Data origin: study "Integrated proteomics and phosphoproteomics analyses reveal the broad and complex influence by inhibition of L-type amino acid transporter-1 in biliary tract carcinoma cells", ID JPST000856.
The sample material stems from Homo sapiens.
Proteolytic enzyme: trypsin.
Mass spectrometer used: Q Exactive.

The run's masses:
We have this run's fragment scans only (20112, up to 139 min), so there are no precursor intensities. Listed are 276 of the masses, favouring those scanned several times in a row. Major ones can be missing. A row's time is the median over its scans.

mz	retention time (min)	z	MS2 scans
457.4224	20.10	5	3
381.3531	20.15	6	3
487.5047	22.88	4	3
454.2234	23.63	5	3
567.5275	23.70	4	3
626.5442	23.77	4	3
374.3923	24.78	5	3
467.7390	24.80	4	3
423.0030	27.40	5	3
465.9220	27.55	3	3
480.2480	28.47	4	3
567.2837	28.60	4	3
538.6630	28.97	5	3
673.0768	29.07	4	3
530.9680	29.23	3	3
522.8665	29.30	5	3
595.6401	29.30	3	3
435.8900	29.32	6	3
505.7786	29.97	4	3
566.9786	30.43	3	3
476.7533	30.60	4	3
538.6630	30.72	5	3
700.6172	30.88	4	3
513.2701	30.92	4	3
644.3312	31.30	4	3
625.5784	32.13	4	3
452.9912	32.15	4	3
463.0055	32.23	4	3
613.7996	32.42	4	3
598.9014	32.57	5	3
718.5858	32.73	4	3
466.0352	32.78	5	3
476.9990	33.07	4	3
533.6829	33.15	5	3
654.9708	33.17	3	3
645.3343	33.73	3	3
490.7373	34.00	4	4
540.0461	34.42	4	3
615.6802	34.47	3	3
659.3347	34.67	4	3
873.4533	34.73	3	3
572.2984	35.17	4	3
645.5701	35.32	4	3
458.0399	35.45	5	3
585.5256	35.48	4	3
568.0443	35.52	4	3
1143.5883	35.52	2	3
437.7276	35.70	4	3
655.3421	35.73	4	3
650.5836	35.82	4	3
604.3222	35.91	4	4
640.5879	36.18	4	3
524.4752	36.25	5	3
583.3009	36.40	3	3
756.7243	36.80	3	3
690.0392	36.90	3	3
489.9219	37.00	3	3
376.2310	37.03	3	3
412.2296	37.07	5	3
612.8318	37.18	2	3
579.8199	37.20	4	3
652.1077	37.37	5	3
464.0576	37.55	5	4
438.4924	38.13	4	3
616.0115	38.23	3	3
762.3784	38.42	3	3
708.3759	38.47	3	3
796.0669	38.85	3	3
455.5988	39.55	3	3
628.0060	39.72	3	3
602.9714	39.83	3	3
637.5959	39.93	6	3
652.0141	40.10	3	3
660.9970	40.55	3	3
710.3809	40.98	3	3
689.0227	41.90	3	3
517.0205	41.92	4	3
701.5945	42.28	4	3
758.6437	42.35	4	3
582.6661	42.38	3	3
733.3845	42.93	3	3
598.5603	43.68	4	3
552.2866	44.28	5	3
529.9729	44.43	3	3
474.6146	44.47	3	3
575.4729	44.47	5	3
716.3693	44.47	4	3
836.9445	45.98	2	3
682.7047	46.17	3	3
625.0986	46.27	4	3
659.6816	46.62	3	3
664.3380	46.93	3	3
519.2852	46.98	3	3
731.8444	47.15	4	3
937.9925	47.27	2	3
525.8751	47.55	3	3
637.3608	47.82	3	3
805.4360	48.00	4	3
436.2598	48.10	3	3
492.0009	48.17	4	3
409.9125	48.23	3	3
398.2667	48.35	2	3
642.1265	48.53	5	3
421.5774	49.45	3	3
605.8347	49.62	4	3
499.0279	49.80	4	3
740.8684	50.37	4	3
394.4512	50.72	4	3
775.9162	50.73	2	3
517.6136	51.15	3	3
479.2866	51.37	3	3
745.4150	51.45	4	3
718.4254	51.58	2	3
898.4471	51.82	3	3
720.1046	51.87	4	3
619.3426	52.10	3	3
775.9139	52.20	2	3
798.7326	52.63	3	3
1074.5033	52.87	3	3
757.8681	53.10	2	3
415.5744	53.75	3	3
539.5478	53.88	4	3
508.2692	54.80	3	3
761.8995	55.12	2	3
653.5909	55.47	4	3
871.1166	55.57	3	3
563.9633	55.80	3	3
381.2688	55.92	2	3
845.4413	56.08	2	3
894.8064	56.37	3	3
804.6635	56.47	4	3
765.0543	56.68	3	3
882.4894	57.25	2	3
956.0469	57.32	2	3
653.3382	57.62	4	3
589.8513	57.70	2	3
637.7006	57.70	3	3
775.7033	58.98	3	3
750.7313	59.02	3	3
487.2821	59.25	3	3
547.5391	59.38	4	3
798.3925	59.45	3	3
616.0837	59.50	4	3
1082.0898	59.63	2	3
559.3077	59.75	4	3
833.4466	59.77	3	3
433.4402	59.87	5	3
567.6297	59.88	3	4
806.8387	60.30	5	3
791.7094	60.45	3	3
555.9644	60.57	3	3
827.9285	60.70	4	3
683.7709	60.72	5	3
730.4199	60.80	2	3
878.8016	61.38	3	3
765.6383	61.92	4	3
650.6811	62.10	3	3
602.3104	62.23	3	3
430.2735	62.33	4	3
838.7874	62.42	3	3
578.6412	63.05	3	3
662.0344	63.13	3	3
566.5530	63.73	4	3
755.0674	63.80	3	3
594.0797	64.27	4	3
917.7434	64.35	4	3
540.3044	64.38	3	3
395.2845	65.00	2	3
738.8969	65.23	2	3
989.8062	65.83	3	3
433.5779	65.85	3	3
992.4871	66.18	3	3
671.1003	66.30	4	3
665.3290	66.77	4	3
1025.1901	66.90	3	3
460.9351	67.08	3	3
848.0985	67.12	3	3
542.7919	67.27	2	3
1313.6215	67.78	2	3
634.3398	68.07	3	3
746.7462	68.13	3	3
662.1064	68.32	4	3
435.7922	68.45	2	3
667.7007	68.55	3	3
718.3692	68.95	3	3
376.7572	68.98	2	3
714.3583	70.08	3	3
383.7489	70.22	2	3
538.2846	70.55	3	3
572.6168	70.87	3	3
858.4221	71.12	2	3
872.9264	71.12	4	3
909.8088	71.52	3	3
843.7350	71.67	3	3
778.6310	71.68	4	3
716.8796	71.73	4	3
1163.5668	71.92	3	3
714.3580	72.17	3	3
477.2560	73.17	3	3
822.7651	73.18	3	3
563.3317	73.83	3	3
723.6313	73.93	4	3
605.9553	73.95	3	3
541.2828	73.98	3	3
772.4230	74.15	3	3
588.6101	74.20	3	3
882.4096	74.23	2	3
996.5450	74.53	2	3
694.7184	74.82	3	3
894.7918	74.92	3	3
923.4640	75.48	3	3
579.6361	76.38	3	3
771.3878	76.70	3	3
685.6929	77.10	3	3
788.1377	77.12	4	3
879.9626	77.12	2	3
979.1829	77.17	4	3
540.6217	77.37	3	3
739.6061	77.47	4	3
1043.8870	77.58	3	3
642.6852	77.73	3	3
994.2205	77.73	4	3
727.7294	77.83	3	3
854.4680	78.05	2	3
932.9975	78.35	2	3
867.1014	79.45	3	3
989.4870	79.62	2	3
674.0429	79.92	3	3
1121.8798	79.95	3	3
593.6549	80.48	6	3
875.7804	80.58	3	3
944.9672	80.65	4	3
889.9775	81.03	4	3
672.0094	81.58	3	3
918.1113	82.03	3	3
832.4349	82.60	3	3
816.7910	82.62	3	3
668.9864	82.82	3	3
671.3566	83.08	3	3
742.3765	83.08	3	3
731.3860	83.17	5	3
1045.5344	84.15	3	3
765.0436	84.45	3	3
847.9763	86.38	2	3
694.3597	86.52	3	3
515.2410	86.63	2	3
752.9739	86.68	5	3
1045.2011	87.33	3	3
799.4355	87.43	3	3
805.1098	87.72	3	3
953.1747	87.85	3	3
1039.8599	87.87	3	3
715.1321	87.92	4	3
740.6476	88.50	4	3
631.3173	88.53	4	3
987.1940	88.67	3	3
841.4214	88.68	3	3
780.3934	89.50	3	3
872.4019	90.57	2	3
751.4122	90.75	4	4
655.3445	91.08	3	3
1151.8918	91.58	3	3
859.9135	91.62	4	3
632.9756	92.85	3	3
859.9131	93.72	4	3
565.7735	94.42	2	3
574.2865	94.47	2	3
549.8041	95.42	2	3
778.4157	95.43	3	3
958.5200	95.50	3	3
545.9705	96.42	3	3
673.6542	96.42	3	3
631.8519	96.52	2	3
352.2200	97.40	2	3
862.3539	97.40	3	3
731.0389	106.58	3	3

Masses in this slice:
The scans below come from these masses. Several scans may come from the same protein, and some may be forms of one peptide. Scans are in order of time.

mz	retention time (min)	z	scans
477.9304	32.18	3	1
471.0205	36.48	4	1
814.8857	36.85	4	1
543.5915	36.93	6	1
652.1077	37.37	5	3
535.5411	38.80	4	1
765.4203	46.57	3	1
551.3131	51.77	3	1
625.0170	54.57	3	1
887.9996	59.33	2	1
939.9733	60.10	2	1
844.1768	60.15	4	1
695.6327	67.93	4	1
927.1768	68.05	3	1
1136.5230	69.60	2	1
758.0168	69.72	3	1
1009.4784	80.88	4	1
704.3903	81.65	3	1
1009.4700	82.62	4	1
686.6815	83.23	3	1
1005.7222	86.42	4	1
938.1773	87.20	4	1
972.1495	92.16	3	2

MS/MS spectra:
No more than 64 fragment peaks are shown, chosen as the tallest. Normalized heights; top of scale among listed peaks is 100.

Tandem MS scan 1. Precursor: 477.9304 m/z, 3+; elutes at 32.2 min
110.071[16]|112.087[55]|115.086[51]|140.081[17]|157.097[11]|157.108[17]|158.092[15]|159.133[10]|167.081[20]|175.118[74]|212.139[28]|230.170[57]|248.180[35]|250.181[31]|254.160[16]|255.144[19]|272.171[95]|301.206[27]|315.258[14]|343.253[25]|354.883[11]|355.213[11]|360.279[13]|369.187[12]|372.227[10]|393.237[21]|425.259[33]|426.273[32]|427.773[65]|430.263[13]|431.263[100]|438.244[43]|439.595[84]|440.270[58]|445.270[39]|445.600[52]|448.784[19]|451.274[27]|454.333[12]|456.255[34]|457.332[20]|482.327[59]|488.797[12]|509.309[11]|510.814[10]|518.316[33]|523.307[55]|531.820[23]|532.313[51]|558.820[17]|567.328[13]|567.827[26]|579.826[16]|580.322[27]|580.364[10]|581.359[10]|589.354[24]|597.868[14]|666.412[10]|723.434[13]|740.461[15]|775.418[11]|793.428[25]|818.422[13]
Annotated peaks:
y1 +R	175.12
y2 +P	272.17
b1 +[+229.1629]-L	343.25
b2(2+) +R	250.18
b5 +PSG	740.46
b6(2+) +R	448.78
y1-H2O	157.11
y1-NH3	158.09
y2-H2O	254.16
y2-NH3	255.14
y4-H3PO4	438.24
b2-NH3	482.33
b4-NH3	666.41
b5-NH3	723.43
b6-NH3(2+)	440.27
b7-NH3(2+)	488.80
b8-H3PO4(2+)	531.82
a1	315.26
prec-H3PO4(3+)	445.27
immonium R-NH3	112.09
tag ion	230.17
prec-H3PO4(3+) isotope	445.60
ID: [+229.1629]-LRPSGRPS[+79.9663]PR (99%)
Source protein: Nuclear envelope pore membrane protein POM 121C (POM121C, A8CG34)

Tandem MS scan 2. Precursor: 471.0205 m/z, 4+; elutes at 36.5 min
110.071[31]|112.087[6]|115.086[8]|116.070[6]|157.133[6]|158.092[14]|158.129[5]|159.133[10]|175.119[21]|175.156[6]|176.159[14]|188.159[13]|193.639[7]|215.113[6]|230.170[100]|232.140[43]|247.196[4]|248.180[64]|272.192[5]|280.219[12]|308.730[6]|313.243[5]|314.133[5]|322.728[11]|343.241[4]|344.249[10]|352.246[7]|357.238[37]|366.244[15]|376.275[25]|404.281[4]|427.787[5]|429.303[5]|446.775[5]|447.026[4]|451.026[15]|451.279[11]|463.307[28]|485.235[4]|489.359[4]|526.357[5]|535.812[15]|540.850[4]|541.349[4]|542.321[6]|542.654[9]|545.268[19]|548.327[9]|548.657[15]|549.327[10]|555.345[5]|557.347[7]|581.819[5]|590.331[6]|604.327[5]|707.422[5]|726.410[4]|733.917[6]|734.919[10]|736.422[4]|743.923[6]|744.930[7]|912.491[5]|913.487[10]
Annotated peaks:
y1 +R	175.12
y2 +G	232.14
y5 +PSE	545.27
y8(2+) +PAK[+229.1629]	535.81
b2(2+) +[+229.1629]-K[+229.1629]G	322.73
y1-NH3	158.09
y2-NH3	215.11
b3-H3PO4(2+)	357.24
internal-PSE	314.13
internal-PAK[+229.1629]	526.36
immonium R-NH3	112.09
tag ion	230.17
ID: [+229.1629]-K[+229.1629]GS[+79.9663]PAK[+229.1629]PSEGR (99%)
Source protein: Isoform 2 of NADH dehydrogenase [ubiquinone] flavoprotein 3, mitochondrial (NDUFV3, P56181-2)

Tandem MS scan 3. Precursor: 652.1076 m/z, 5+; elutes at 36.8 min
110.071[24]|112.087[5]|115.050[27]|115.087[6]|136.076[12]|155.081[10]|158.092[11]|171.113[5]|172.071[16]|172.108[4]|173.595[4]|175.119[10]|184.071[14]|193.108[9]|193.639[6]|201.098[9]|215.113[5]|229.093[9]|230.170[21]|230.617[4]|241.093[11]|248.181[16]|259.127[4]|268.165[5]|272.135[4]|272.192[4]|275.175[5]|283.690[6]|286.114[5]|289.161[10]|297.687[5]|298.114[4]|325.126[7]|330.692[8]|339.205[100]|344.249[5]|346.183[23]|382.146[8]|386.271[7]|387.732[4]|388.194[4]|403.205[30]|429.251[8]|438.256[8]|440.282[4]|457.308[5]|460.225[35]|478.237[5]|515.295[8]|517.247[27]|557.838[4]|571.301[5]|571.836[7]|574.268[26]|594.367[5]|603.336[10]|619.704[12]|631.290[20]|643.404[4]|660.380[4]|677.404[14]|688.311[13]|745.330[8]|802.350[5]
Annotated peaks:
y1 +R	175.12
y3 +GG	289.16
y4 +G	346.18
y4(2+)	173.60
y5 +G	403.21
y6 +G	460.23
y6(2+)	230.62
y7 +G	517.25
y7(2+)	259.13
y8 +G	574.27
y9 +G	631.29
y10 +G	688.31
y11 +G	745.33
y12 +G	802.35
b1 +[+229.1629]-R	386.27
b1(2+)	193.64
b2 +A	457.31
b3 +H	594.37
b3(2+)	297.69
b4(2+) +T[+79.9663]	388.19
y1-NH3	158.09
y2-NH3	215.11
y3-NH3	272.14
b2-NH3	440.28
b4-H3PO4	677.40
b4-H3PO4(2+)	339.21
b5-H3PO4(2+)	387.73
b6-H3PO4(2+)	438.26
b6-H2O(2+)	478.24
b8-H3PO4(2+)	515.30
b9-H3PO4(2+)	571.84
internal-GG	115.05
internal-PG	155.08
internal-GI	171.11
internal-GGG	172.07
internal-GGGG	229.09
internal-PGI	268.17
immonium H	110.07
immonium R-NH3	112.09
immonium Y	136.08
tag ion	230.17
ID: [+229.1629]-RAHT[+79.9663]PTPGIYMGRPTHSGGGGGGGGGGGGGGGGR (98%)
Source protein: Transformer-2 protein homolog alpha (TRA2A, Q13595)

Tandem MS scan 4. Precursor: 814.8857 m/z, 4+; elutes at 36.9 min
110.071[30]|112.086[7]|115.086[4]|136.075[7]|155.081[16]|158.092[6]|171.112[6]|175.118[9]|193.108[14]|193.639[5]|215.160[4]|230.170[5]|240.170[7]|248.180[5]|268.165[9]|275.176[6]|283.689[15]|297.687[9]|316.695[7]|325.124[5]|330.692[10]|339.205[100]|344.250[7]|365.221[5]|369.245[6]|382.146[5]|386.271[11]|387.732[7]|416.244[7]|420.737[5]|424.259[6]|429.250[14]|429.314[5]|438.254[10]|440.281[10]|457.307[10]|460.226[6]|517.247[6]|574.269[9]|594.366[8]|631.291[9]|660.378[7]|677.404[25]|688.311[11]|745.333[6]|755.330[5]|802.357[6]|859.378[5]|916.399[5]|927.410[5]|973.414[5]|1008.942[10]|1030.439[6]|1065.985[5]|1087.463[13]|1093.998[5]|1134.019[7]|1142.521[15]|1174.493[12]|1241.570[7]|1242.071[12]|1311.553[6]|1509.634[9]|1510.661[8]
The same neutral mass as scan 3, in a different charge state and at about the same time. Recurring here: scan 3's y1, y6, y7, y8, y9, y10, y11 and y12.
Annotated peaks:
y1 +R	175.12
y6	460.23
y7 +G	517.25
y8 +G	574.27
y9 +G	631.29
y10 +G	688.31
y11 +G	745.33
y12 +G	802.36
y13 +G	859.38
y14 +G	916.40
y15 +G	973.41
y16 +G	1030.44
y17 +G	1087.46
y18 +S	1174.49
y19 +H	1311.55
y21(2+) +PT	755.33
y24(2+) +MGR	927.41
y25(2+) +Y	1008.94
y27(2+) +GI	1094.00
y28(2+) +P	1142.52
y30(2+) +PT	1241.57
b1 +[+229.1629]-R	386.27
b1(2+)	193.64
b2 +A	457.31
b3 +H	594.37
b3(2+)	297.69
y1-NH3	158.09
b2-NH3	440.28
b4-H3PO4	677.40
b4-H3PO4(2+)	339.21
b5-H3PO4(2+)	387.73
b6-H3PO4(2+)	438.25
a2	429.31
internal-PG	155.08
internal-GI	171.11
internal-PGI	268.17
immonium H	110.07
immonium R-NH3	112.09
immonium Y	136.08
tag ion	230.17
y30(2+) isotope	1242.07
ID: [+229.1629]-RAHT[+79.9663]PTPGIYMGRPTHSGGGGGGGGGGGGGGGGR (98%)
Source protein: Transformer-2 protein homolog alpha (TRA2A, Q13595)

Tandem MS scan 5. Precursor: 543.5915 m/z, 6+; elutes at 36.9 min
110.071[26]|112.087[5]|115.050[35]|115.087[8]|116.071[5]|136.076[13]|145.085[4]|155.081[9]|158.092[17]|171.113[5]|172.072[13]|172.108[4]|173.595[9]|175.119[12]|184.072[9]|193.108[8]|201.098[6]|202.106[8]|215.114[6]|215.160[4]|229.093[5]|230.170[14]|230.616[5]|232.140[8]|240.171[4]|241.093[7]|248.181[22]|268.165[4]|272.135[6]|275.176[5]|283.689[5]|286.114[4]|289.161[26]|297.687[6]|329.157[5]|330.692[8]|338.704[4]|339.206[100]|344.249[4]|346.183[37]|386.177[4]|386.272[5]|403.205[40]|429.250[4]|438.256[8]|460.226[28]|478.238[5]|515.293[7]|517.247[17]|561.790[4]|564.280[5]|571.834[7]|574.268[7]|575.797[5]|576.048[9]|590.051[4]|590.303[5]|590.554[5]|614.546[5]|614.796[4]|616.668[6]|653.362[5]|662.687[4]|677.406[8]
The same neutral mass as scan 3, in a different charge state and at about the same time. Shared peaks include scan 3's y3, y4, y4(2+), y5, y6, y6(2+), y7 and y8.
Annotated peaks:
y1 +R	175.12
y2 +G	232.14
y3 +G	289.16
y3(2+)	145.09
y4 +G	346.18
y4(2+)	173.60
y5 +G	403.21
y5(2+)	202.11
y6 +G	460.23
y6(2+)	230.62
y7 +G	517.25
y8 +G	574.27
b1 +[+229.1629]-R	386.27
b3(2+) +AH	297.69
b8(2+)	564.28
y1-NH3	158.09
y2-NH3	215.11
y3-NH3	272.14
y4-NH3	329.16
y5-NH3	386.18
b4-H3PO4	677.41
b4-H3PO4(2+)	339.21
b6-H3PO4(2+)	438.26
b6-H2O(2+)	478.24
b8-H3PO4(2+)	515.29
b9-H3PO4(2+)	571.83
b10-H3PO4(2+)	653.36
internal-GG	115.05
internal-PG	155.08
internal-GI	171.11
internal-GGG	172.07
internal-GGGG	229.09
internal-PGI	268.17
immonium H	110.07
immonium R-NH3	112.09
immonium Y	136.08
tag ion	230.17
ID: [+229.1629]-RAHT[+79.9663]PTPGIYMGRPTHSGGGGGGGGGGGGGGGGR (85%)
Source protein: Transformer-2 protein homolog alpha (TRA2A, Q13595)

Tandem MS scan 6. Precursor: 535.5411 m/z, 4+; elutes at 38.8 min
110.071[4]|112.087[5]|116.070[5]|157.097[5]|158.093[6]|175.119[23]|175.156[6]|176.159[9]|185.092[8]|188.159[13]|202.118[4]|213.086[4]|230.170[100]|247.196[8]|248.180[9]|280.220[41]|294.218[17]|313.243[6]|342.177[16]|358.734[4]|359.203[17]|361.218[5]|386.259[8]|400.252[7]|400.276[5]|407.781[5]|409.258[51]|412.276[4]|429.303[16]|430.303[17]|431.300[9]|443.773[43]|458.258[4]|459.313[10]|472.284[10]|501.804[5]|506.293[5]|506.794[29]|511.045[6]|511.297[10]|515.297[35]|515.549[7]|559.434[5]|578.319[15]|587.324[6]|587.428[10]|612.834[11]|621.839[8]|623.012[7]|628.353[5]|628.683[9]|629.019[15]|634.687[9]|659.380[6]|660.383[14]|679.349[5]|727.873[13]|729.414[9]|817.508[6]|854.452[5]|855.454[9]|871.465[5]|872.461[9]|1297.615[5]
Annotated peaks:
y1 +R	175.12
y3 +PS	359.20
y4(2+) +K[+229.1629]	358.73
y5 +T	817.51
y5(2+)	409.26
y7(2+) +PD	515.30
b1 +[+229.1629]-K[+229.1629]	587.43
b1(2+)	294.22
b3(2+) +PS	386.26
b4(2+) +D	443.77
b5(2+) +G	472.28
y1-NH3	158.09
y3-NH3	342.18
y5-H2O(2+)	400.25
y6-NH3(2+)	458.26
y7-H2O(2+)	506.29
y9-H3PO4(2+)	578.32
y11-H3PO4(2+)	679.35
y12-H3PO4(2+)	727.87
b6-H3PO4(2+)	506.79
b8-H3PO4(2+)	612.83
a1	559.43
prec-H3PO4(4+)	511.05
internal-PS-CO	157.10
internal-PS	185.09
internal-PD	213.09
internal-TK[+229.1629]	459.31
immonium R-NH3	112.09
tag ion	230.17
prec-H3PO4(4+) isotope	511.30
ID: [+229.1629]-K[+229.1629]PSDGS[+79.9663]PDTK[+229.1629]PSR (99%)
Source protein: Proline-rich protein PRCC (PRCC, Q92733)

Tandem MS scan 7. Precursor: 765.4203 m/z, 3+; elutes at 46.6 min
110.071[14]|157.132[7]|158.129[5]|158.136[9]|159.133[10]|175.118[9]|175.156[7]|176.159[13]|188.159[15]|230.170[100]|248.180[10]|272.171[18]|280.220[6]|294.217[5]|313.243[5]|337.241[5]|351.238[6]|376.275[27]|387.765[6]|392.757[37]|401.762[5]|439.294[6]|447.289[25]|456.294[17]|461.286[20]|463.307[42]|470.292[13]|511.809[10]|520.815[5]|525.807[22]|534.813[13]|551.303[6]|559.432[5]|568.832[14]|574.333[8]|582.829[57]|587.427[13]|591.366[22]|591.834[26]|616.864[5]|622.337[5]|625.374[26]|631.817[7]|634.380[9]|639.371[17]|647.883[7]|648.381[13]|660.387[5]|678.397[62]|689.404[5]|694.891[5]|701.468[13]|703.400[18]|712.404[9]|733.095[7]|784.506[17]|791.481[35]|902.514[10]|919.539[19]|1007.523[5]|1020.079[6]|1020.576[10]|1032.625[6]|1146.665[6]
Annotated peaks:
y1 +K[+229.1629]	376.28
y2 +S	463.31
y3 +Q	591.37
y4 +S	678.40
y5 +L	791.48
y6 +Q	919.54
y7 +I	1032.63
y8 +N	1146.67
b1 +[+229.1629]-K[+229.1629]	587.43
b1(2+)	294.22
b2 +N	701.47
b2(2+)	351.24
b6(2+)	631.82
y3-NH3	574.33
y4-H2O	660.39
y6-NH3	902.51
b3-H3PO4	784.51
b3-H3PO4(2+)	392.76
b4-H3PO4(2+)	461.29
b5-H3PO4(2+)	525.81
b6-H3PO4(2+)	582.83
b7-H3PO4(2+)	639.37
b8-H3PO4(2+)	703.40
a1	559.43
immonium H	110.07
tag ion	230.17
ID: [+229.1629]-K[+229.1629]NT[+79.9663]HENIQLSQSK[+229.1629] (99%)
Source protein: Membrane-bound glycerophospholipid O-acyltransferase 2 (MBOAT2, Q6ZWT7)

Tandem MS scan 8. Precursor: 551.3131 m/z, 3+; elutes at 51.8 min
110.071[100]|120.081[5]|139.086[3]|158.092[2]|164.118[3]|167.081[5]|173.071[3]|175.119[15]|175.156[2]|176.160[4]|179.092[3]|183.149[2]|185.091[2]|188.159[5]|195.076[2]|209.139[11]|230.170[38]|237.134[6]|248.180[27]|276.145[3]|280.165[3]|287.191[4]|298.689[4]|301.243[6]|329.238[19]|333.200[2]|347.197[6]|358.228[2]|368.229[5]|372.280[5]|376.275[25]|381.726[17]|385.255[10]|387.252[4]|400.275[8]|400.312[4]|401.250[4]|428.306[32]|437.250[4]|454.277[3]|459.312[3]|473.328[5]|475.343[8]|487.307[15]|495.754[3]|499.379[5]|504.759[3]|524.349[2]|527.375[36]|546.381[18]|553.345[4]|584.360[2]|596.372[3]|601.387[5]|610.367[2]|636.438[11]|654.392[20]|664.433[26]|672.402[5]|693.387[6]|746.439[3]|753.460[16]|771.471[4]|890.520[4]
Annotated peaks:
y1 +R	175.12
y3 +PL	385.26
b1 +[+229.1629]-V	329.24
b2 +V	428.31
b3 +V	527.38
b4 +H	664.43
b5(2+) +H	401.25
y1-NH3	158.09
y3-NH3	368.23
y4-H3PO4	454.28
y5-H3PO4	553.35
y6-H3PO4	654.39
y7-H3PO4	753.46
y8-H3PO4	890.52
a1	301.24
a2	400.31
a3	499.38
a4	636.44
internal-VH-CO	209.14
internal-VH	237.13
internal-HVTV	437.25
immonium H	110.07
tag ion	230.17
ID: [+229.1629]-VVVHHVTVS[+79.9663]PLR (98%)
Source protein: Zinc finger protein 40 (HIVEP1, P15822)

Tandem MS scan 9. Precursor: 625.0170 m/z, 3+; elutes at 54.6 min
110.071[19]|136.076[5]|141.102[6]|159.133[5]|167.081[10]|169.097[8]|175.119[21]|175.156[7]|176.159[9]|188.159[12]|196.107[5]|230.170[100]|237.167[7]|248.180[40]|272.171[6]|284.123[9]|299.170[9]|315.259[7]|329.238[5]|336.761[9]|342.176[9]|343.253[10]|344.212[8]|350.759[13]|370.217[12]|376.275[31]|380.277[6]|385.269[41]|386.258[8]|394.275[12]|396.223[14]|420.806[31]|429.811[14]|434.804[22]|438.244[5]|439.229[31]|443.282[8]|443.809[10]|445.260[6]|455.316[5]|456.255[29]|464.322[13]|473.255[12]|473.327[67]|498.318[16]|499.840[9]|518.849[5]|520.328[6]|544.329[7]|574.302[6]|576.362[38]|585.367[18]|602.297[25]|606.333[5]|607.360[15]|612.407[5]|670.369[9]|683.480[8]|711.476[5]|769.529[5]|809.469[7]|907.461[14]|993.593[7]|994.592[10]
Annotated peaks:
y1 +R	175.12
y4 +PPS	456.26
y9	907.46
b1 +[+229.1629]-L	343.25
b2(2+) +K[+229.1629]	350.76
y3-NH3	342.18
y4-H2O	438.24
y4-NH3	439.23
y6-H2O	606.33
b2-NH3	683.48
b3-H3PO4	769.53
b3-H3PO4(2+)	385.27
b4-H3PO4(2+)	434.80
b6-H3PO4(2+)	518.85
b7-H3PO4(2+)	576.36
a1	315.26
internal-PAD	284.12
tag ion	230.17
ID: [+229.1629]-LK[+229.1629]S[+79.9663]VPADPAPPSR (99%)
Source protein: Protein phosphatase Slingshot homolog 1 (SSH1, Q8WYL5)

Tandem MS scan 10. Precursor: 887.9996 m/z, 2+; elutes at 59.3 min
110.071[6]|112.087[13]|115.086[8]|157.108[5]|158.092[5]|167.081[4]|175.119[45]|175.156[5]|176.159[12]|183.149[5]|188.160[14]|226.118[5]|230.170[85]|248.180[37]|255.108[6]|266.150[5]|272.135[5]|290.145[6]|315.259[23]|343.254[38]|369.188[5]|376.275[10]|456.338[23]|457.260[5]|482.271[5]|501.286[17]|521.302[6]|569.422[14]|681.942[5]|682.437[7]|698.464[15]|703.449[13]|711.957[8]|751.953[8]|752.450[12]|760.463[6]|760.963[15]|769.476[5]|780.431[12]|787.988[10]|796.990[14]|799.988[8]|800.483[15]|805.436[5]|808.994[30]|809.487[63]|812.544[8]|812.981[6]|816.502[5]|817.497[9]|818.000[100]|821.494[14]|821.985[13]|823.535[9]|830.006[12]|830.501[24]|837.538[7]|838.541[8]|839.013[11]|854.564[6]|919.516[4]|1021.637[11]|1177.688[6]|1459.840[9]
Annotated peaks: no ion series assigned
ID: no peptide assigned

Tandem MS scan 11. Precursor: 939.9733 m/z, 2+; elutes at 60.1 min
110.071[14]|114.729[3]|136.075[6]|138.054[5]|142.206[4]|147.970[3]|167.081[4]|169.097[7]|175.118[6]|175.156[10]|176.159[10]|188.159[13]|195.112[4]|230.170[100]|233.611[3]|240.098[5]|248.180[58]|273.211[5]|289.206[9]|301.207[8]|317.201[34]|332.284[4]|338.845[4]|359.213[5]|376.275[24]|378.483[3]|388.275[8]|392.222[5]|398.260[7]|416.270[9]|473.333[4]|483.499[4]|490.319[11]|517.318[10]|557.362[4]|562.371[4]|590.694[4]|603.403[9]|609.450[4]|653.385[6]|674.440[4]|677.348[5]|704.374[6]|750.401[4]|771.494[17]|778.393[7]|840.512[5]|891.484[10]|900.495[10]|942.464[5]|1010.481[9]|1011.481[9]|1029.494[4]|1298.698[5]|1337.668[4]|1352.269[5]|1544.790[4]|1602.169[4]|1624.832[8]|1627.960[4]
Annotated peaks:
y1 +K[+229.1629]	376.28
y2 +N	490.32
y3 +L	603.40
y4 +A	674.44
y5 +P	771.49
b1 +[+229.1629]-S	317.20
b2 +V	416.27
b3 +T	517.32
b4 +C[+57.0215]	677.35
b5 +T	778.39
y6-H3PO4	840.51
b2-H2O	398.26
b7-H3PO4	1010.48
a1	289.21
a2	388.28
a5	750.40
immonium Y	136.08
tag ion	230.17
b7-H3PO4 isotope	1011.48
ID: [+229.1629]-SVTC[+57.0215]TYS[+79.9663]PALNK[+229.1629] (99%)
Source protein: Cellular tumor antigen p53 (TP53, P04637)

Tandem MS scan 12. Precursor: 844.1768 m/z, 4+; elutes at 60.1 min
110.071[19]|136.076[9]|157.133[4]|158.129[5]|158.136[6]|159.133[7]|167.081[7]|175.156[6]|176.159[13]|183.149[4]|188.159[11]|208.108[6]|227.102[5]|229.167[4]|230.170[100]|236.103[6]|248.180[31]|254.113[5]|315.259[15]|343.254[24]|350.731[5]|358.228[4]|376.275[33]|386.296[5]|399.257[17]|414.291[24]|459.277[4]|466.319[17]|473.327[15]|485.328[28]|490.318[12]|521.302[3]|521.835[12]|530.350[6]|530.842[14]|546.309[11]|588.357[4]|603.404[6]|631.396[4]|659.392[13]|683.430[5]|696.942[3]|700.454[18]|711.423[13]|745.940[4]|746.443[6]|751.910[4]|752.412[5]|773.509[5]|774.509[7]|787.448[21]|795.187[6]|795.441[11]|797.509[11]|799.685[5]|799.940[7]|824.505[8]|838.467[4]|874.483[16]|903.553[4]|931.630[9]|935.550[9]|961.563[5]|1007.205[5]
Annotated peaks:
y1 +K[+229.1629]	376.28
y4 +PTK[+229.1629]	931.63
y4(2+)	466.32
y5(2+) +E	530.84
y6(2+) +D	588.36
b1 +[+229.1629]-I	343.25
b2 +A	414.29
b3 +A	485.33
b5 +PE	711.42
b6 +L	824.51
b7 +H	961.56
b10(2+) +K[+229.1629]GD	745.94
y5-H2O(2+)	521.84
y9-H3PO4(2+)	751.91
a1	315.26
a2	386.30
a5	683.43
immonium H	110.07
tag ion	230.17
b10(2+) isotope	746.44
y9-H3PO4(2+) isotope	752.41
ID: [+229.1629]-IAAPELHK[+229.1629]GDS[+79.9663]DS[+79.9663]EEDEPTK[+229.1629]K[+229.1629] selected as M+1 (99%)
Source protein: Proline-rich protein PRCC (PRCC, Q92733)

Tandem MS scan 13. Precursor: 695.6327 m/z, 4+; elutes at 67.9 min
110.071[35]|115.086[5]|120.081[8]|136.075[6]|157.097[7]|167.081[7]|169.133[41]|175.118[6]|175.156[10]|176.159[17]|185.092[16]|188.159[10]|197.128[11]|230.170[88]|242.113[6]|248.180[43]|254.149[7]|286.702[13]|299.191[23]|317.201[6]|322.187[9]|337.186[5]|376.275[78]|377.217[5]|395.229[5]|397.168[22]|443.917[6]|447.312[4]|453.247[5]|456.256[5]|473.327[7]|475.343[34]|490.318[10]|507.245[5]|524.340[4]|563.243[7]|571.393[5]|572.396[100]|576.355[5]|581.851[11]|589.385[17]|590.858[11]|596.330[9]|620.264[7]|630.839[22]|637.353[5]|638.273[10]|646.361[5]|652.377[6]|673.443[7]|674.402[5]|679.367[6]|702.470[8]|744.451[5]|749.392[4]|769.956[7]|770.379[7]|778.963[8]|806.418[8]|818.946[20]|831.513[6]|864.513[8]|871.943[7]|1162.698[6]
Annotated peaks:
y1 +K[+229.1629]	376.28
y2 +V	475.34
y3 +P	572.40
y3(2+)	286.70
y4 +T	673.44
y6 +GT	831.51
b1 +[+229.1629]-S[+79.9663]	397.17
b4 +PSG	638.27
b7(2+) +PVK[+229.1629]	596.33
b3-H2O	563.24
b4-H2O	620.26
b5-H3PO4	637.35
b8-H3PO4(2+)	630.84
b9-H3PO4(2+)	679.37
internal-PSG	242.11
internal-GPV	254.15
internal-PPLS	395.23
tag ion	230.17
ID: [+229.1629]-S[+79.9663]PSGPVK[+229.1629]S[+79.9663]PPLSPVGTTPVK[+229.1629] (80%) / [+229.1629]-S[+79.9663]PSGPVK[+229.1629]SPPLS[+79.9663]PVGTTPVK[+229.1629] (15%)
Positional isomers that this scan does not fully resolve.
Source protein: Ashwin (C2orf49, Q9BVC5)

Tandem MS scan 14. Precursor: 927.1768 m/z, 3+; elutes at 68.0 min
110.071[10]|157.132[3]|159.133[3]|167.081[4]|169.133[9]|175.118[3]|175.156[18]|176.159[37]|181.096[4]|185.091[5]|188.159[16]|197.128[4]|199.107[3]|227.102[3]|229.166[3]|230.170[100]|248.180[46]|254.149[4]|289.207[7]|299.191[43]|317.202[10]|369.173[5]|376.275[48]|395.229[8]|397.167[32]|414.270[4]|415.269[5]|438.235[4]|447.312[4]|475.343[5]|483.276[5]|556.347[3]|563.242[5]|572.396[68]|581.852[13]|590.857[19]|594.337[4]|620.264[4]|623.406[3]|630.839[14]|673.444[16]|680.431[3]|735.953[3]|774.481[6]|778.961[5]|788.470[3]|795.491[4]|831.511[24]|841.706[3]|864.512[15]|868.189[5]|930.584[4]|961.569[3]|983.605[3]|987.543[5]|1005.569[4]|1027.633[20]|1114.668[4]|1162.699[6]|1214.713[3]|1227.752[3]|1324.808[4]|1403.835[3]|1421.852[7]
Annotated peaks:
y1 +K[+229.1629]	376.28
y2 +V	475.34
y3 +P	572.40
y4 +T	673.44
y6 +GT	831.51
y7 +V	930.58
y8 +P	1027.63
y9 +S	1114.67
y10 +L	1227.75
y11 +P	1324.81
y12 +P	1421.85
b1 +[+229.1629]-S[+79.9663]	397.17
y12-H2O	1403.84
b3-H3PO4	483.28
b3-H2O	563.24
b4-H2O	620.26
b8-H3PO4(2+)	630.84
a1	369.17
internal-GPV	254.15
internal-PPLS	395.23
internal-PSGPV	438.24
internal-PSGPVK[+229.1629]	795.49
tag ion	230.17
ID: [+229.1629]-S[+79.9663]PSGPVK[+229.1629]S[+79.9663]PPLSPVGTTPVK[+229.1629] (90%) / [+229.1629]-S[+79.9663]PS[+79.9663]GPVK[+229.1629]SPPLSPVGTTPVK[+229.1629] (5%)
Positional isomers that this scan does not fully resolve.
Source protein: Ashwin (C2orf49, Q9BVC5)

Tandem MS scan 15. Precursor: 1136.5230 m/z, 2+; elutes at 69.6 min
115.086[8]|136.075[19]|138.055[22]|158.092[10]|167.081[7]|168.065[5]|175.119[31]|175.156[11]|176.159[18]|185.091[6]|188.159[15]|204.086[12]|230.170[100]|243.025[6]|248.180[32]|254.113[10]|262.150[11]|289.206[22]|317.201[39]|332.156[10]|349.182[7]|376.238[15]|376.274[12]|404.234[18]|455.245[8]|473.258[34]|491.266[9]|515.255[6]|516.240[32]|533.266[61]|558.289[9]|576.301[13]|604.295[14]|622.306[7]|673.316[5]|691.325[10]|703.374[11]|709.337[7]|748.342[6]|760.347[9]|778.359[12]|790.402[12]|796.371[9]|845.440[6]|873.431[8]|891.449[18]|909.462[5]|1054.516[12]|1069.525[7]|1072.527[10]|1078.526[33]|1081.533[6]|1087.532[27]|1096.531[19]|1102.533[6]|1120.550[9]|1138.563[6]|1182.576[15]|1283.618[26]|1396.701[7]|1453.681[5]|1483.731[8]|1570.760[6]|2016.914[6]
Annotated peaks:
y1 +R	175.12
y2 +S	262.15
y3 +S	349.18
y5 +PS	533.27
y7 +GI	703.37
y8 +S	790.40
y9 +T	891.45
y10 +Y	1054.52
y12 +GA	1182.58
y13 +T	1283.62
y14 +L	1396.70
b1 +[+229.1629]-S	317.20
b2 +S	404.23
b3 +S	491.27
b4 +M	622.31
b5 +S	709.34
y1-NH3	158.09
y3-NH3	332.16
y5-H2O	515.26
y5-NH3	516.24
y9-H2O	873.43
b3-H2O	473.26
b4-H2O	604.30
b5-H2O	691.33
b6-H3PO4	778.36
b10-H3PO4	1120.55
a1	289.21
a2	376.24
prec-H3PO4(2+)	1087.53
internal-PS-H2O	167.08
internal-PS	185.09
immonium Y	136.08
tag ion	230.17
ID: [+229.1629]-SSSMSS[+79.9663]LTGAYTSGIPSSSR (55%) / [+229.1629]-SSSMSSLT[+79.9663]GAYTSGIPSSSR (25%) / [+229.1629]-SSSMS[+79.9663]SLTGAYTSGIPSSSR (20%)
Positional isomers that this scan does not fully resolve.
Source protein: Nuclear envelope pore membrane protein POM 121C (POM121C, A8CG34)

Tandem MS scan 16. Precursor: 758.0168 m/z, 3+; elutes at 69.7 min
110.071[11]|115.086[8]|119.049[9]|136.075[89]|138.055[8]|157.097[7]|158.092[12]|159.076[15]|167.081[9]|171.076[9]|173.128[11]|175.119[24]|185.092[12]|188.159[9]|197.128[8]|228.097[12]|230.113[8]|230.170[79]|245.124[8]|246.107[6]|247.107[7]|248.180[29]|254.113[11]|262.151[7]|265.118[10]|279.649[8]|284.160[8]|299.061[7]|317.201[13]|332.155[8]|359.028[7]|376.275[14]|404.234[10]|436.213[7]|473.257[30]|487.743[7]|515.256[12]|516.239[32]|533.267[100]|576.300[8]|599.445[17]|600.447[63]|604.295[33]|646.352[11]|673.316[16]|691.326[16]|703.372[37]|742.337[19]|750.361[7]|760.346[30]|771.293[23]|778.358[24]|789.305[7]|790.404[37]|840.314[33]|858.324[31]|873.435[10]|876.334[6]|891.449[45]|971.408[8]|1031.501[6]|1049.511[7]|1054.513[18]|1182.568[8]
Annotated peaks:
y1 +R	175.12
y2 +S	262.15
y4 +SS	436.21
y5 +P	533.27
y6 +I	646.35
y7 +G	703.37
y8 +S	790.40
y9 +T	891.45
y10 +Y	1054.51
y12 +GA	1182.57
b1 +[+229.1629]-S	317.20
b2 +S	404.23
b5 +S[+79.9663]MS	789.31
b6 +S	876.33
y1-NH3	158.09
y2-NH3	245.12
y3-NH3	332.16
y5-H2O	515.26
y5-NH3	516.24
y9-H2O	873.44
b3-H3PO4	473.26
b4-H3PO4	604.30
b5-H3PO4	691.33
b5-H2O	771.29
b6-H3PO4	778.36
b6-H2O	858.32
b7-H2O	971.41
b9-H3PO4	1049.51
internal-PS-CO	157.10
internal-TG	159.08
internal-PS-H2O	167.08
internal-PS	185.09
internal-TSG-H2O	228.10
internal-TGA	230.11
internal-TSG	246.11
internal-YT-H2O	247.11
internal-YT	265.12
immonium Y	136.08
tag ion	230.17
ID: [+229.1629]-SSS[+79.9663]MSSLTGAYTSGIPSSSR (95%)
Source protein: Nuclear envelope pore membrane protein POM 121C (POM121C, A8CG34)

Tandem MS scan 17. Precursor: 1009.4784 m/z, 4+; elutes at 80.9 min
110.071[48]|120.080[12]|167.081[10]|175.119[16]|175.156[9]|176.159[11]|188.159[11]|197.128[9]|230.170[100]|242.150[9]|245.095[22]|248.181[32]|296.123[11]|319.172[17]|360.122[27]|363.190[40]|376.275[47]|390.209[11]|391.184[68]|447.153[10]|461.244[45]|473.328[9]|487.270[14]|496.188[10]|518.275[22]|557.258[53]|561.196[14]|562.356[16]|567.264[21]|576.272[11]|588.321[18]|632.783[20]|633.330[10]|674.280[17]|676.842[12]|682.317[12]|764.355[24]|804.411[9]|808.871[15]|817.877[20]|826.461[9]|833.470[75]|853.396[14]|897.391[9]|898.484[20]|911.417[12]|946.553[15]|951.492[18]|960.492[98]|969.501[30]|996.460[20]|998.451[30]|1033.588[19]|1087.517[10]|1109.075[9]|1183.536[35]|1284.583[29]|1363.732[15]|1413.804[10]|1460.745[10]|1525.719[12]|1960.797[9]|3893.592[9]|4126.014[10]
Annotated peaks:
y1 +R	175.12
y3 +GS	319.17
y4 +A	390.21
y5 +A	461.24
y6 +D	576.27
y8 +ST	764.36
y9 +F	911.42
y10 +S	998.45
y12 +GQ	1183.54
y13 +T	1284.58
y15 +QL	1525.72
b6	897.39
b7 +V	996.46
b8(2+) +H	567.26
b9(2+) +M	632.78
b10(2+) +V	682.32
b3-H2O	487.27
b4-H3PO4	588.32
b7-H3PO4	898.48
b8-H3PO4(2+)	518.28
b10-H3PO4(2+)	633.33
b11-H3PO4(2+)	676.84
b13-H2O(2+)	817.88
b14-H2O(2+)	853.40
internal-PM[+15.9949]D	360.12
internal-PM[+15.9949]DS	447.15
internal-PM[+15.9949]DSN	561.20
internal-PM[+15.9949]DSNL	674.28
immonium H	110.07
immonium F	120.08
tag ion	230.17
ID: [+229.1629]-STST[+79.9663]PNVHMVSTTAPM[+15.9949]DSNLIQLTGQSFSTDAAGSR (30%) / [+229.1629]-STS[+79.9663]TPNVHMVSTTAPM[+15.9949]DSNLIQLTGQSFSTDAAGSR (25%) / [+229.1629]-ST[+79.9663]STPNVHMVSTTAPM[+15.9949]DSNLIQLTGQSFSTDAAGSR (15%) / [+229.1629]-S[+79.9663]TSTPNVHMVSTTAPM[+15.9949]DSNLIQLTGQSFSTDAAGSR (15%)
Positional isomers that this scan does not fully resolve.
Source protein: Serine/threonine-protein kinase A-Raf (ARAF, P10398)

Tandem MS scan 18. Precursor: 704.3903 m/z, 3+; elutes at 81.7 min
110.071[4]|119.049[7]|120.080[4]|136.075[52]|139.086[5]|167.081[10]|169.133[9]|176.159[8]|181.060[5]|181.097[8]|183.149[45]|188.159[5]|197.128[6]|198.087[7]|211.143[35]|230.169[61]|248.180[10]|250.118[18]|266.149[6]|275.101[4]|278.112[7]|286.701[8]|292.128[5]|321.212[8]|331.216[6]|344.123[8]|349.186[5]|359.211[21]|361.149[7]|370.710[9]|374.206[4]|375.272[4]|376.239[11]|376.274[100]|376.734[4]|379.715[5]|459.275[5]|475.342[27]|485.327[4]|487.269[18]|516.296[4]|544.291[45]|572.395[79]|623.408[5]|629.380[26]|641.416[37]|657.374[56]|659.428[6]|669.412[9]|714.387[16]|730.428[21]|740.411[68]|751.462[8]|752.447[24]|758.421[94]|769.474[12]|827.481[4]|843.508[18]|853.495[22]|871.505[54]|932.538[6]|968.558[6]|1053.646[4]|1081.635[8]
Annotated peaks:
y1 +K[+229.1629]	376.27
y2 +V	475.34
y3 +P	572.40
y3(2+)	286.70
b1 +[+229.1629]-E	359.21
b2 +Q	487.27
b3 +G	544.29
b4 +L	657.37
b5 +T	758.42
b6 +L	871.51
b7 +P	968.56
b8 +L	1081.64
y4-H3PO4	641.42
y4-H3PO4(2+)	321.21
y5-H3PO4	769.47
y6-H3PO4	932.54
b5-H2O	740.41
b6-H2O	853.50
a1	331.22
a2	459.28
a3	516.30
a4	629.38
a5	730.43
a6	843.51
a8	1053.65
internal-PV-CO	169.13
internal-LP-CO	183.15
internal-PV	197.13
internal-LP	211.14
internal-YQ	292.13
internal-PLY	374.21
immonium Y	136.08
tag ion	230.17
ID: [+229.1629]-EQGLTLPLYQS[+79.9663]PVK[+229.1629] (99%)
Source protein: Breast cancer type 2 susceptibility protein (BRCA2, P51587)

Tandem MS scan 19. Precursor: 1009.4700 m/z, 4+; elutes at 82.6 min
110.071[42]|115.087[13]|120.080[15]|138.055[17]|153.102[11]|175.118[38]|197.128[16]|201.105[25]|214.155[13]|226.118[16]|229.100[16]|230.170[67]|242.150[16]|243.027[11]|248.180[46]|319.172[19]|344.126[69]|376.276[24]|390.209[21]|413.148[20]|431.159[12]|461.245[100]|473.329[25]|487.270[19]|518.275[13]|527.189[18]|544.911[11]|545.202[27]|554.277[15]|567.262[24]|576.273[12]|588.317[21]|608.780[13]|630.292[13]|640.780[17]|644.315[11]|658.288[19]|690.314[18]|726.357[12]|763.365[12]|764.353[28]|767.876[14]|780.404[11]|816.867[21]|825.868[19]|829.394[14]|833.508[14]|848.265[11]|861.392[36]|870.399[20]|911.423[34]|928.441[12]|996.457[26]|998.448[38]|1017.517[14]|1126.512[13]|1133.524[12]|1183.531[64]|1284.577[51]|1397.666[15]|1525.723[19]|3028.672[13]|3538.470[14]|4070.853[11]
Annotated peaks:
y1 +R	175.12
y3 +GS	319.17
y4 +A	390.21
y5 +A	461.25
y6 +D	576.27
y8 +ST	764.35
y9 +F	911.42
y10 +S	998.45
y11 +Q	1126.51
y12 +G	1183.53
y13 +T	1284.58
y14 +L	1397.67
y15 +Q	1525.72
y15(2+)	763.37
b7	996.46
b8 +H	1133.52
b8(2+)	567.26
b9(2+) +M[+15.9949]	640.78
b10(2+) +V	690.31
b14(2+)	870.40
b3-H2O	487.27
b4-H3PO4	588.32
b8-H3PO4(2+)	518.28
b13-H2O(2+)	825.87
b14-H2O(2+)	861.39
internal-PM-CO	201.11
internal-IQ-CO	214.16
internal-PM	229.10
internal-IQ	242.15
internal-PMD	344.13
internal-PMDS	431.16
internal-PMDSN	545.20
internal-PMDSNL	658.29
immonium H	110.07
immonium F	120.08
tag ion	230.17
ID: [+229.1629]-STST[+79.9663]PNVHM[+15.9949]VSTTAPMDSNLIQLTGQSFSTDAAGSR (35%) / [+229.1629]-STS[+79.9663]TPNVHM[+15.9949]VSTTAPMDSNLIQLTGQSFSTDAAGSR (25%) / [+229.1629]-S[+79.9663]TSTPNVHM[+15.9949]VSTTAPMDSNLIQLTGQSFSTDAAGSR (20%) / [+229.1629]-ST[+79.9663]STPNVHM[+15.9949]VSTTAPMDSNLIQLTGQSFSTDAAGSR (20%)
Positional isomers that this scan does not fully resolve.
Source protein: Serine/threonine-protein kinase A-Raf (ARAF, P10398)

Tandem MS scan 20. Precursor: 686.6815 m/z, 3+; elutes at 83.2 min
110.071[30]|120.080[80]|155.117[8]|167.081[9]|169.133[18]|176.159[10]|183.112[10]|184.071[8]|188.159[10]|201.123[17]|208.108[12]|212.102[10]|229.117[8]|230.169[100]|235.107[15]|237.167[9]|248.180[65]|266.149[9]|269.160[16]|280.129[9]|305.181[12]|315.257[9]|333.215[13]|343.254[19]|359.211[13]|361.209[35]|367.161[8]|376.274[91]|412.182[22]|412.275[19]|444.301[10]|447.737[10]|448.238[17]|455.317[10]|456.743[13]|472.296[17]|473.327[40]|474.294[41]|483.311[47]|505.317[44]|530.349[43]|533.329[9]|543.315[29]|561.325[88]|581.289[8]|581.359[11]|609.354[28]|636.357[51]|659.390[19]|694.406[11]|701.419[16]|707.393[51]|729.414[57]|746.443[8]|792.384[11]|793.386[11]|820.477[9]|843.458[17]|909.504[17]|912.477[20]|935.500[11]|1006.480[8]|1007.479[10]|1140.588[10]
Annotated peaks:
y1 +K[+229.1629]	376.27
y2 +E	505.32
y3 +M	636.36
y4 +A	707.39
y5 +I	820.48
y6 +D	935.50
b1 +[+229.1629]-M	361.21
b2 +L	474.29
b3 +S	561.33
b5 +PA	729.41
b6 +N	843.46
b3-H2O	543.32
b7-H3PO4	912.48
b9-H3PO4	1140.59
a1	333.22
a3	533.33
a5	701.42
tag ion	230.17
ID: [+229.1629]-MLSPANS[+79.9663]LDIAMEK[+229.1629] (90%)
Source protein: Zinc finger protein 40 (HIVEP1, P15822)

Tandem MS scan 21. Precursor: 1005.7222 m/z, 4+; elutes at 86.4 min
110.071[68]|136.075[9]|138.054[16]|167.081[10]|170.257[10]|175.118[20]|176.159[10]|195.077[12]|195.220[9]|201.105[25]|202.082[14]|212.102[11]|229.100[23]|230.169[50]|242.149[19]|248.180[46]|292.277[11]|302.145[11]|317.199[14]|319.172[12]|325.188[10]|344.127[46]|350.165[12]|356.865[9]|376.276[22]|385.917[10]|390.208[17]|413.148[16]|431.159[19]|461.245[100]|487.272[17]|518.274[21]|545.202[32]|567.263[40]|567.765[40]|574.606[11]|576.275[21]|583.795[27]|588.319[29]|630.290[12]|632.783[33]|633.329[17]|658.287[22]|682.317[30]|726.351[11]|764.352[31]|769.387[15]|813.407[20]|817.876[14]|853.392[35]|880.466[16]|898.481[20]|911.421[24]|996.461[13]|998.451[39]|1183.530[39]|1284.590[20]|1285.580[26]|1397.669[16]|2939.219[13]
Annotated peaks:
y1 +R	175.12
y3 +GS	319.17
y4 +A	390.21
y5 +A	461.25
y6 +D	576.28
y8 +ST	764.35
y9 +F	911.42
y10 +S	998.45
y12 +GQ	1183.53
y13 +T	1284.59
y14 +L	1397.67
b1 +[+229.1629]-S	317.20
b7	996.46
b8(2+) +H	567.26
b9(2+) +M	632.78
b10(2+) +V	682.32
y3-NH3	302.15
b3-H2O	487.27
b4-H3PO4	588.32
b7-H3PO4	898.48
b8-H3PO4(2+)	518.27
b9-H3PO4(2+)	583.80
b10-H3PO4(2+)	633.33
b13-H2O(2+)	817.88
b14-H3PO4(2+)	813.41
b14-H2O(2+)	853.39
internal-PM-CO	201.11
internal-SN	202.08
internal-PN	212.10
internal-PM	229.10
internal-IQ	242.15
internal-PMD	344.13
internal-PMDS	431.16
internal-PMDSN	545.20
internal-PMDSNL	658.29
immonium H	110.07
tag ion	230.17
b8(2+) isotope	567.77
ID: [+229.1629]-STST[+79.9663]PNVHMVSTTAPMDSNLIQLTGQSFSTDAAGSR selected as M+1 (35%) / [+229.1629]-STS[+79.9663]TPNVHMVSTTAPMDSNLIQLTGQSFSTDAAGSR selected as M+1 (35%) / [+229.1629]-ST[+79.9663]STPNVHMVSTTAPMDSNLIQLTGQSFSTDAAGSR selected as M+1 (15%)
Positional isomers that this scan does not fully resolve.
Source protein: Serine/threonine-protein kinase A-Raf (ARAF, P10398)

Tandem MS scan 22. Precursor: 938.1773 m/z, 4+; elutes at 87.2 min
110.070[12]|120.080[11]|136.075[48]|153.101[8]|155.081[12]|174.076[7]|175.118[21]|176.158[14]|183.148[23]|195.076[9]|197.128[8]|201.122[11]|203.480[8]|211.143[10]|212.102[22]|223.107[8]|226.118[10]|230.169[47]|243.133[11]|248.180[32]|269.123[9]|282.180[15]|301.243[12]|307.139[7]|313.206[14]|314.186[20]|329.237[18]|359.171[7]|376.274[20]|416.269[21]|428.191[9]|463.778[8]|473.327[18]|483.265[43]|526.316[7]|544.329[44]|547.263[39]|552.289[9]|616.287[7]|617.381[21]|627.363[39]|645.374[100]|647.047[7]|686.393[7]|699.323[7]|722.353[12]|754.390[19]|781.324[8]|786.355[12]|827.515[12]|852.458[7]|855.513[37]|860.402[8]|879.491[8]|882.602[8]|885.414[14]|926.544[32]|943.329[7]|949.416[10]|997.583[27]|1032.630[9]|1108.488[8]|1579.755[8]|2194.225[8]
Annotated peaks:
y1 +R	175.12
y5	547.26
b1 +[+229.1629]-V	329.24
b2 +S	416.27
b3 +Q	544.33
b4 +T	645.37
b6 +PI	855.51
b7 +A	926.54
b8 +A	997.58
y5-CH4SO	483.27
y6-H3PO4	616.29
b3-H2O	526.32
b4-H2O	627.36
a1	301.24
a4	617.38
a6	827.52
internal-GP	155.08
internal-PI-CO	183.15
internal-SL	201.12
internal-PI	211.14
internal-PN	212.10
internal-PGA	226.12
internal-LE	243.13
internal-GPN	269.12
internal-PIA	282.18
internal-PNF	359.17
immonium F	120.08
immonium Y	136.08
tag ion	230.17
ID: [+229.1629]-VSQTPIAAGTGPNFSLSDLESSSYYSM[+15.9949]S[+79.9663]PGAM[+15.9949]R (25%) / [+229.1629]-VSQTPIAAGTGPNFSLSDLESSSY[+79.9663]YSM[+15.9949]SPGAM[+15.9949]R (20%) / [+229.1629]-VSQTPIAAGTGPNFSLSDLESSSYY[+79.9663]SM[+15.9949]SPGAM[+15.9949]R (10%) / [+229.1629]-VSQTPIAAGTGPNFSLSDLESSSYYS[+79.9663]M[+15.9949]SPGAM[+15.9949]R (5%)
Positional isomers that this scan does not fully resolve.
Source protein: Nuclear factor 1 A-type (NFIA, Q12857), if the peptide is right

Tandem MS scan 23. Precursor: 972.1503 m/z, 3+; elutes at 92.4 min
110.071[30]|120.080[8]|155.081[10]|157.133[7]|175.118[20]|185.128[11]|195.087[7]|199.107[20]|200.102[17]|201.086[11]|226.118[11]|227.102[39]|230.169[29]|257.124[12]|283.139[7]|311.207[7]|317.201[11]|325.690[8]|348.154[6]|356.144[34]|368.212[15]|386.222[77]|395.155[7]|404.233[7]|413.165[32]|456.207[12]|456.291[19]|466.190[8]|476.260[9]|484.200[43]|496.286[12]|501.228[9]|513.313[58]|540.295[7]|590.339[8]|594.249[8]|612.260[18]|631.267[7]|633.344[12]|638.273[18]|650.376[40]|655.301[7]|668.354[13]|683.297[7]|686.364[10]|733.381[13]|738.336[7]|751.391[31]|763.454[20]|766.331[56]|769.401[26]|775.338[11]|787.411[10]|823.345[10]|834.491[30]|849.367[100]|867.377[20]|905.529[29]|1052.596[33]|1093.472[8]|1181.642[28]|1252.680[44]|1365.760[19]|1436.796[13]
Annotated peaks:
y1 +R	175.12
y4 +PAL	456.29
y5 +G	513.31
y6 +H	650.38
y6(2+)	325.69
y7 +L	763.45
y8 +A	834.49
y9 +A	905.53
y10 +F	1052.60
y11 +E	1181.64
y12 +A	1252.68
y13 +L	1365.76
y14 +A	1436.80
b1 +[+229.1629]-S	317.20
b2 +S[+79.9663]	484.20
b4 +PG	638.27
b5 +Q	766.33
b6 +T	867.38
b8 +PE	1093.47
y5-NH3	496.29
y6-NH3	633.34
b2-H3PO4	386.22
b2-H2O	466.19
b4-H3PO4	540.30
b5-H3PO4	668.35
b6-H3PO4	769.40
b6-H2O	849.37
a2	456.21
a5	738.34
internal-PG	155.08
internal-AL-CO	157.13
internal-AL	185.13
internal-HG	195.09
internal-TP	199.11
internal-AQ	200.10
internal-AE	201.09
internal-GPA	226.12
internal-PE	227.10
internal-GAQ	257.12
internal-PGQ	283.14
internal-AEF	348.15
internal-PEE	356.14
internal-PEEG	413.17
internal-PEEGAQ	612.26
immonium H	110.07
immonium F	120.08
tag ion	230.17
ID: [+229.1629]-SS[+79.9663]PGQTPEEGAQALAEFAALHGPALR (99%)
Source protein: Tubulin--tyrosine ligase-like protein 12 (TTLL12, Q14166)

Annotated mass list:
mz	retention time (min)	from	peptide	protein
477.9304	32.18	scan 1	[+229.1629]-LRPSGRPS[+79.9663]PR	POM121C
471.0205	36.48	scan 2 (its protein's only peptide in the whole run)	[+229.1629]-K[+229.1629]GS[+79.9663]PAK[+229.1629]PSEGR	NDUFV3 (rests on one peptide)
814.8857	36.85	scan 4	[+229.1629]-RAHT[+79.9663]PTPGIYMGRPTHSGGGGGGGGGGGGGGGGR	TRA2A
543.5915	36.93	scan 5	[+229.1629]-RAHT[+79.9663]PTPGIYMGRPTHSGGGGGGGGGGGGGGGGR	TRA2A
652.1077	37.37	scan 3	[+229.1629]-RAHT[+79.9663]PTPGIYMGRPTHSGGGGGGGGGGGGGGGGR	TRA2A
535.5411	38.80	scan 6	[+229.1629]-K[+229.1629]PSDGS[+79.9663]PDTK[+229.1629]PSR	PRCC
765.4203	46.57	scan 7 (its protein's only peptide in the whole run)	[+229.1629]-K[+229.1629]NT[+79.9663]HENIQLSQSK[+229.1629]	MBOAT2 (rests on one peptide)
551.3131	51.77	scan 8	[+229.1629]-VVVHHVTVS[+79.9663]PLR	HIVEP1
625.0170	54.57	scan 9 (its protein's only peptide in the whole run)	[+229.1629]-LK[+229.1629]S[+79.9663]VPADPAPPSR	SSH1 (rests on one peptide)
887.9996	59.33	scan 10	not assigned	-
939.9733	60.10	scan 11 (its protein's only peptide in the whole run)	[+229.1629]-SVTC[+57.0215]TYS[+79.9663]PALNK[+229.1629]	TP53 (rests on one peptide)
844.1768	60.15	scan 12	[+229.1629]-IAAPELHK[+229.1629]GDS[+79.9663]DS[+79.9663]EEDEPTK[+229.1629]K[+229.1629] selected as M+1	PRCC
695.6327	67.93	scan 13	[+229.1629]-S[+79.9663]PSGPVK[+229.1629]S[+79.9663]PPLSPVGTTPVK[+229.1629] (site uncertain)	C2orf49
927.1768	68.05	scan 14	[+229.1629]-S[+79.9663]PSGPVK[+229.1629]S[+79.9663]PPLSPVGTTPVK[+229.1629] (site uncertain)	C2orf49
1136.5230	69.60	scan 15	[+229.1629]-SSSMSS[+79.9663]LTGAYTSGIPSSSR (site uncertain)	POM121C
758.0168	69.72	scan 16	[+229.1629]-SSS[+79.9663]MSSLTGAYTSGIPSSSR	POM121C
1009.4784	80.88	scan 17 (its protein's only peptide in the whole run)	[+229.1629]-STST[+79.9663]PNVHMVSTTAPM[+15.9949]DSNLIQLTGQSFSTDAAGSR (site uncertain)	ARAF (rests on one peptide)
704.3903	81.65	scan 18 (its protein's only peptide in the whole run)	[+229.1629]-EQGLTLPLYQS[+79.9663]PVK[+229.1629]	BRCA2 (rests on one peptide)
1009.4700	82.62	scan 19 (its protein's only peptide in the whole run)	[+229.1629]-STST[+79.9663]PNVHM[+15.9949]VSTTAPMDSNLIQLTGQSFSTDAAGSR (site uncertain)	ARAF (rests on one peptide)
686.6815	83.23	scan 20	[+229.1629]-MLSPANS[+79.9663]LDIAMEK[+229.1629]	HIVEP1
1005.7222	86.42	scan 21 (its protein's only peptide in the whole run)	[+229.1629]-STST[+79.9663]PNVHMVSTTAPMDSNLIQLTGQSFSTDAAGSR selected as M+1 (site uncertain)	ARAF (rests on one peptide)
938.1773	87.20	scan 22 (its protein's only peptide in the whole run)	[+229.1629]-VSQTPIAAGTGPNFSLSDLESSSYYSM[+15.9949]S[+79.9663]PGAM[+15.9949]R (only a guess)	NFIA, if the peptide is right (rests on one peptide)
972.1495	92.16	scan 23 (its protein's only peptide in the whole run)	[+229.1629]-SS[+79.9663]PGQTPEEGAQALAEFAALHGPALR	TTLL12 (rests on one peptide)

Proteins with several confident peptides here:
- Scans 1, 15 and 16: 2 peptides of Nuclear envelope pore membrane protein POM 121C (POM121C, A8CG34). These scans cover residues 183-192 and 368-387 of its 1229 residues.
- Scans 6 and 12: 2 peptides of Proline-rich protein PRCC (PRCC, Q92733). These scans cover residues 147-167 and 207-219 of its 491 residues.
- Scans 8 and 20: 2 peptides of Zinc finger protein 40 (HIVEP1, P15822). These scans cover residues 563-574 and 1747-1760 of its 2718 residues.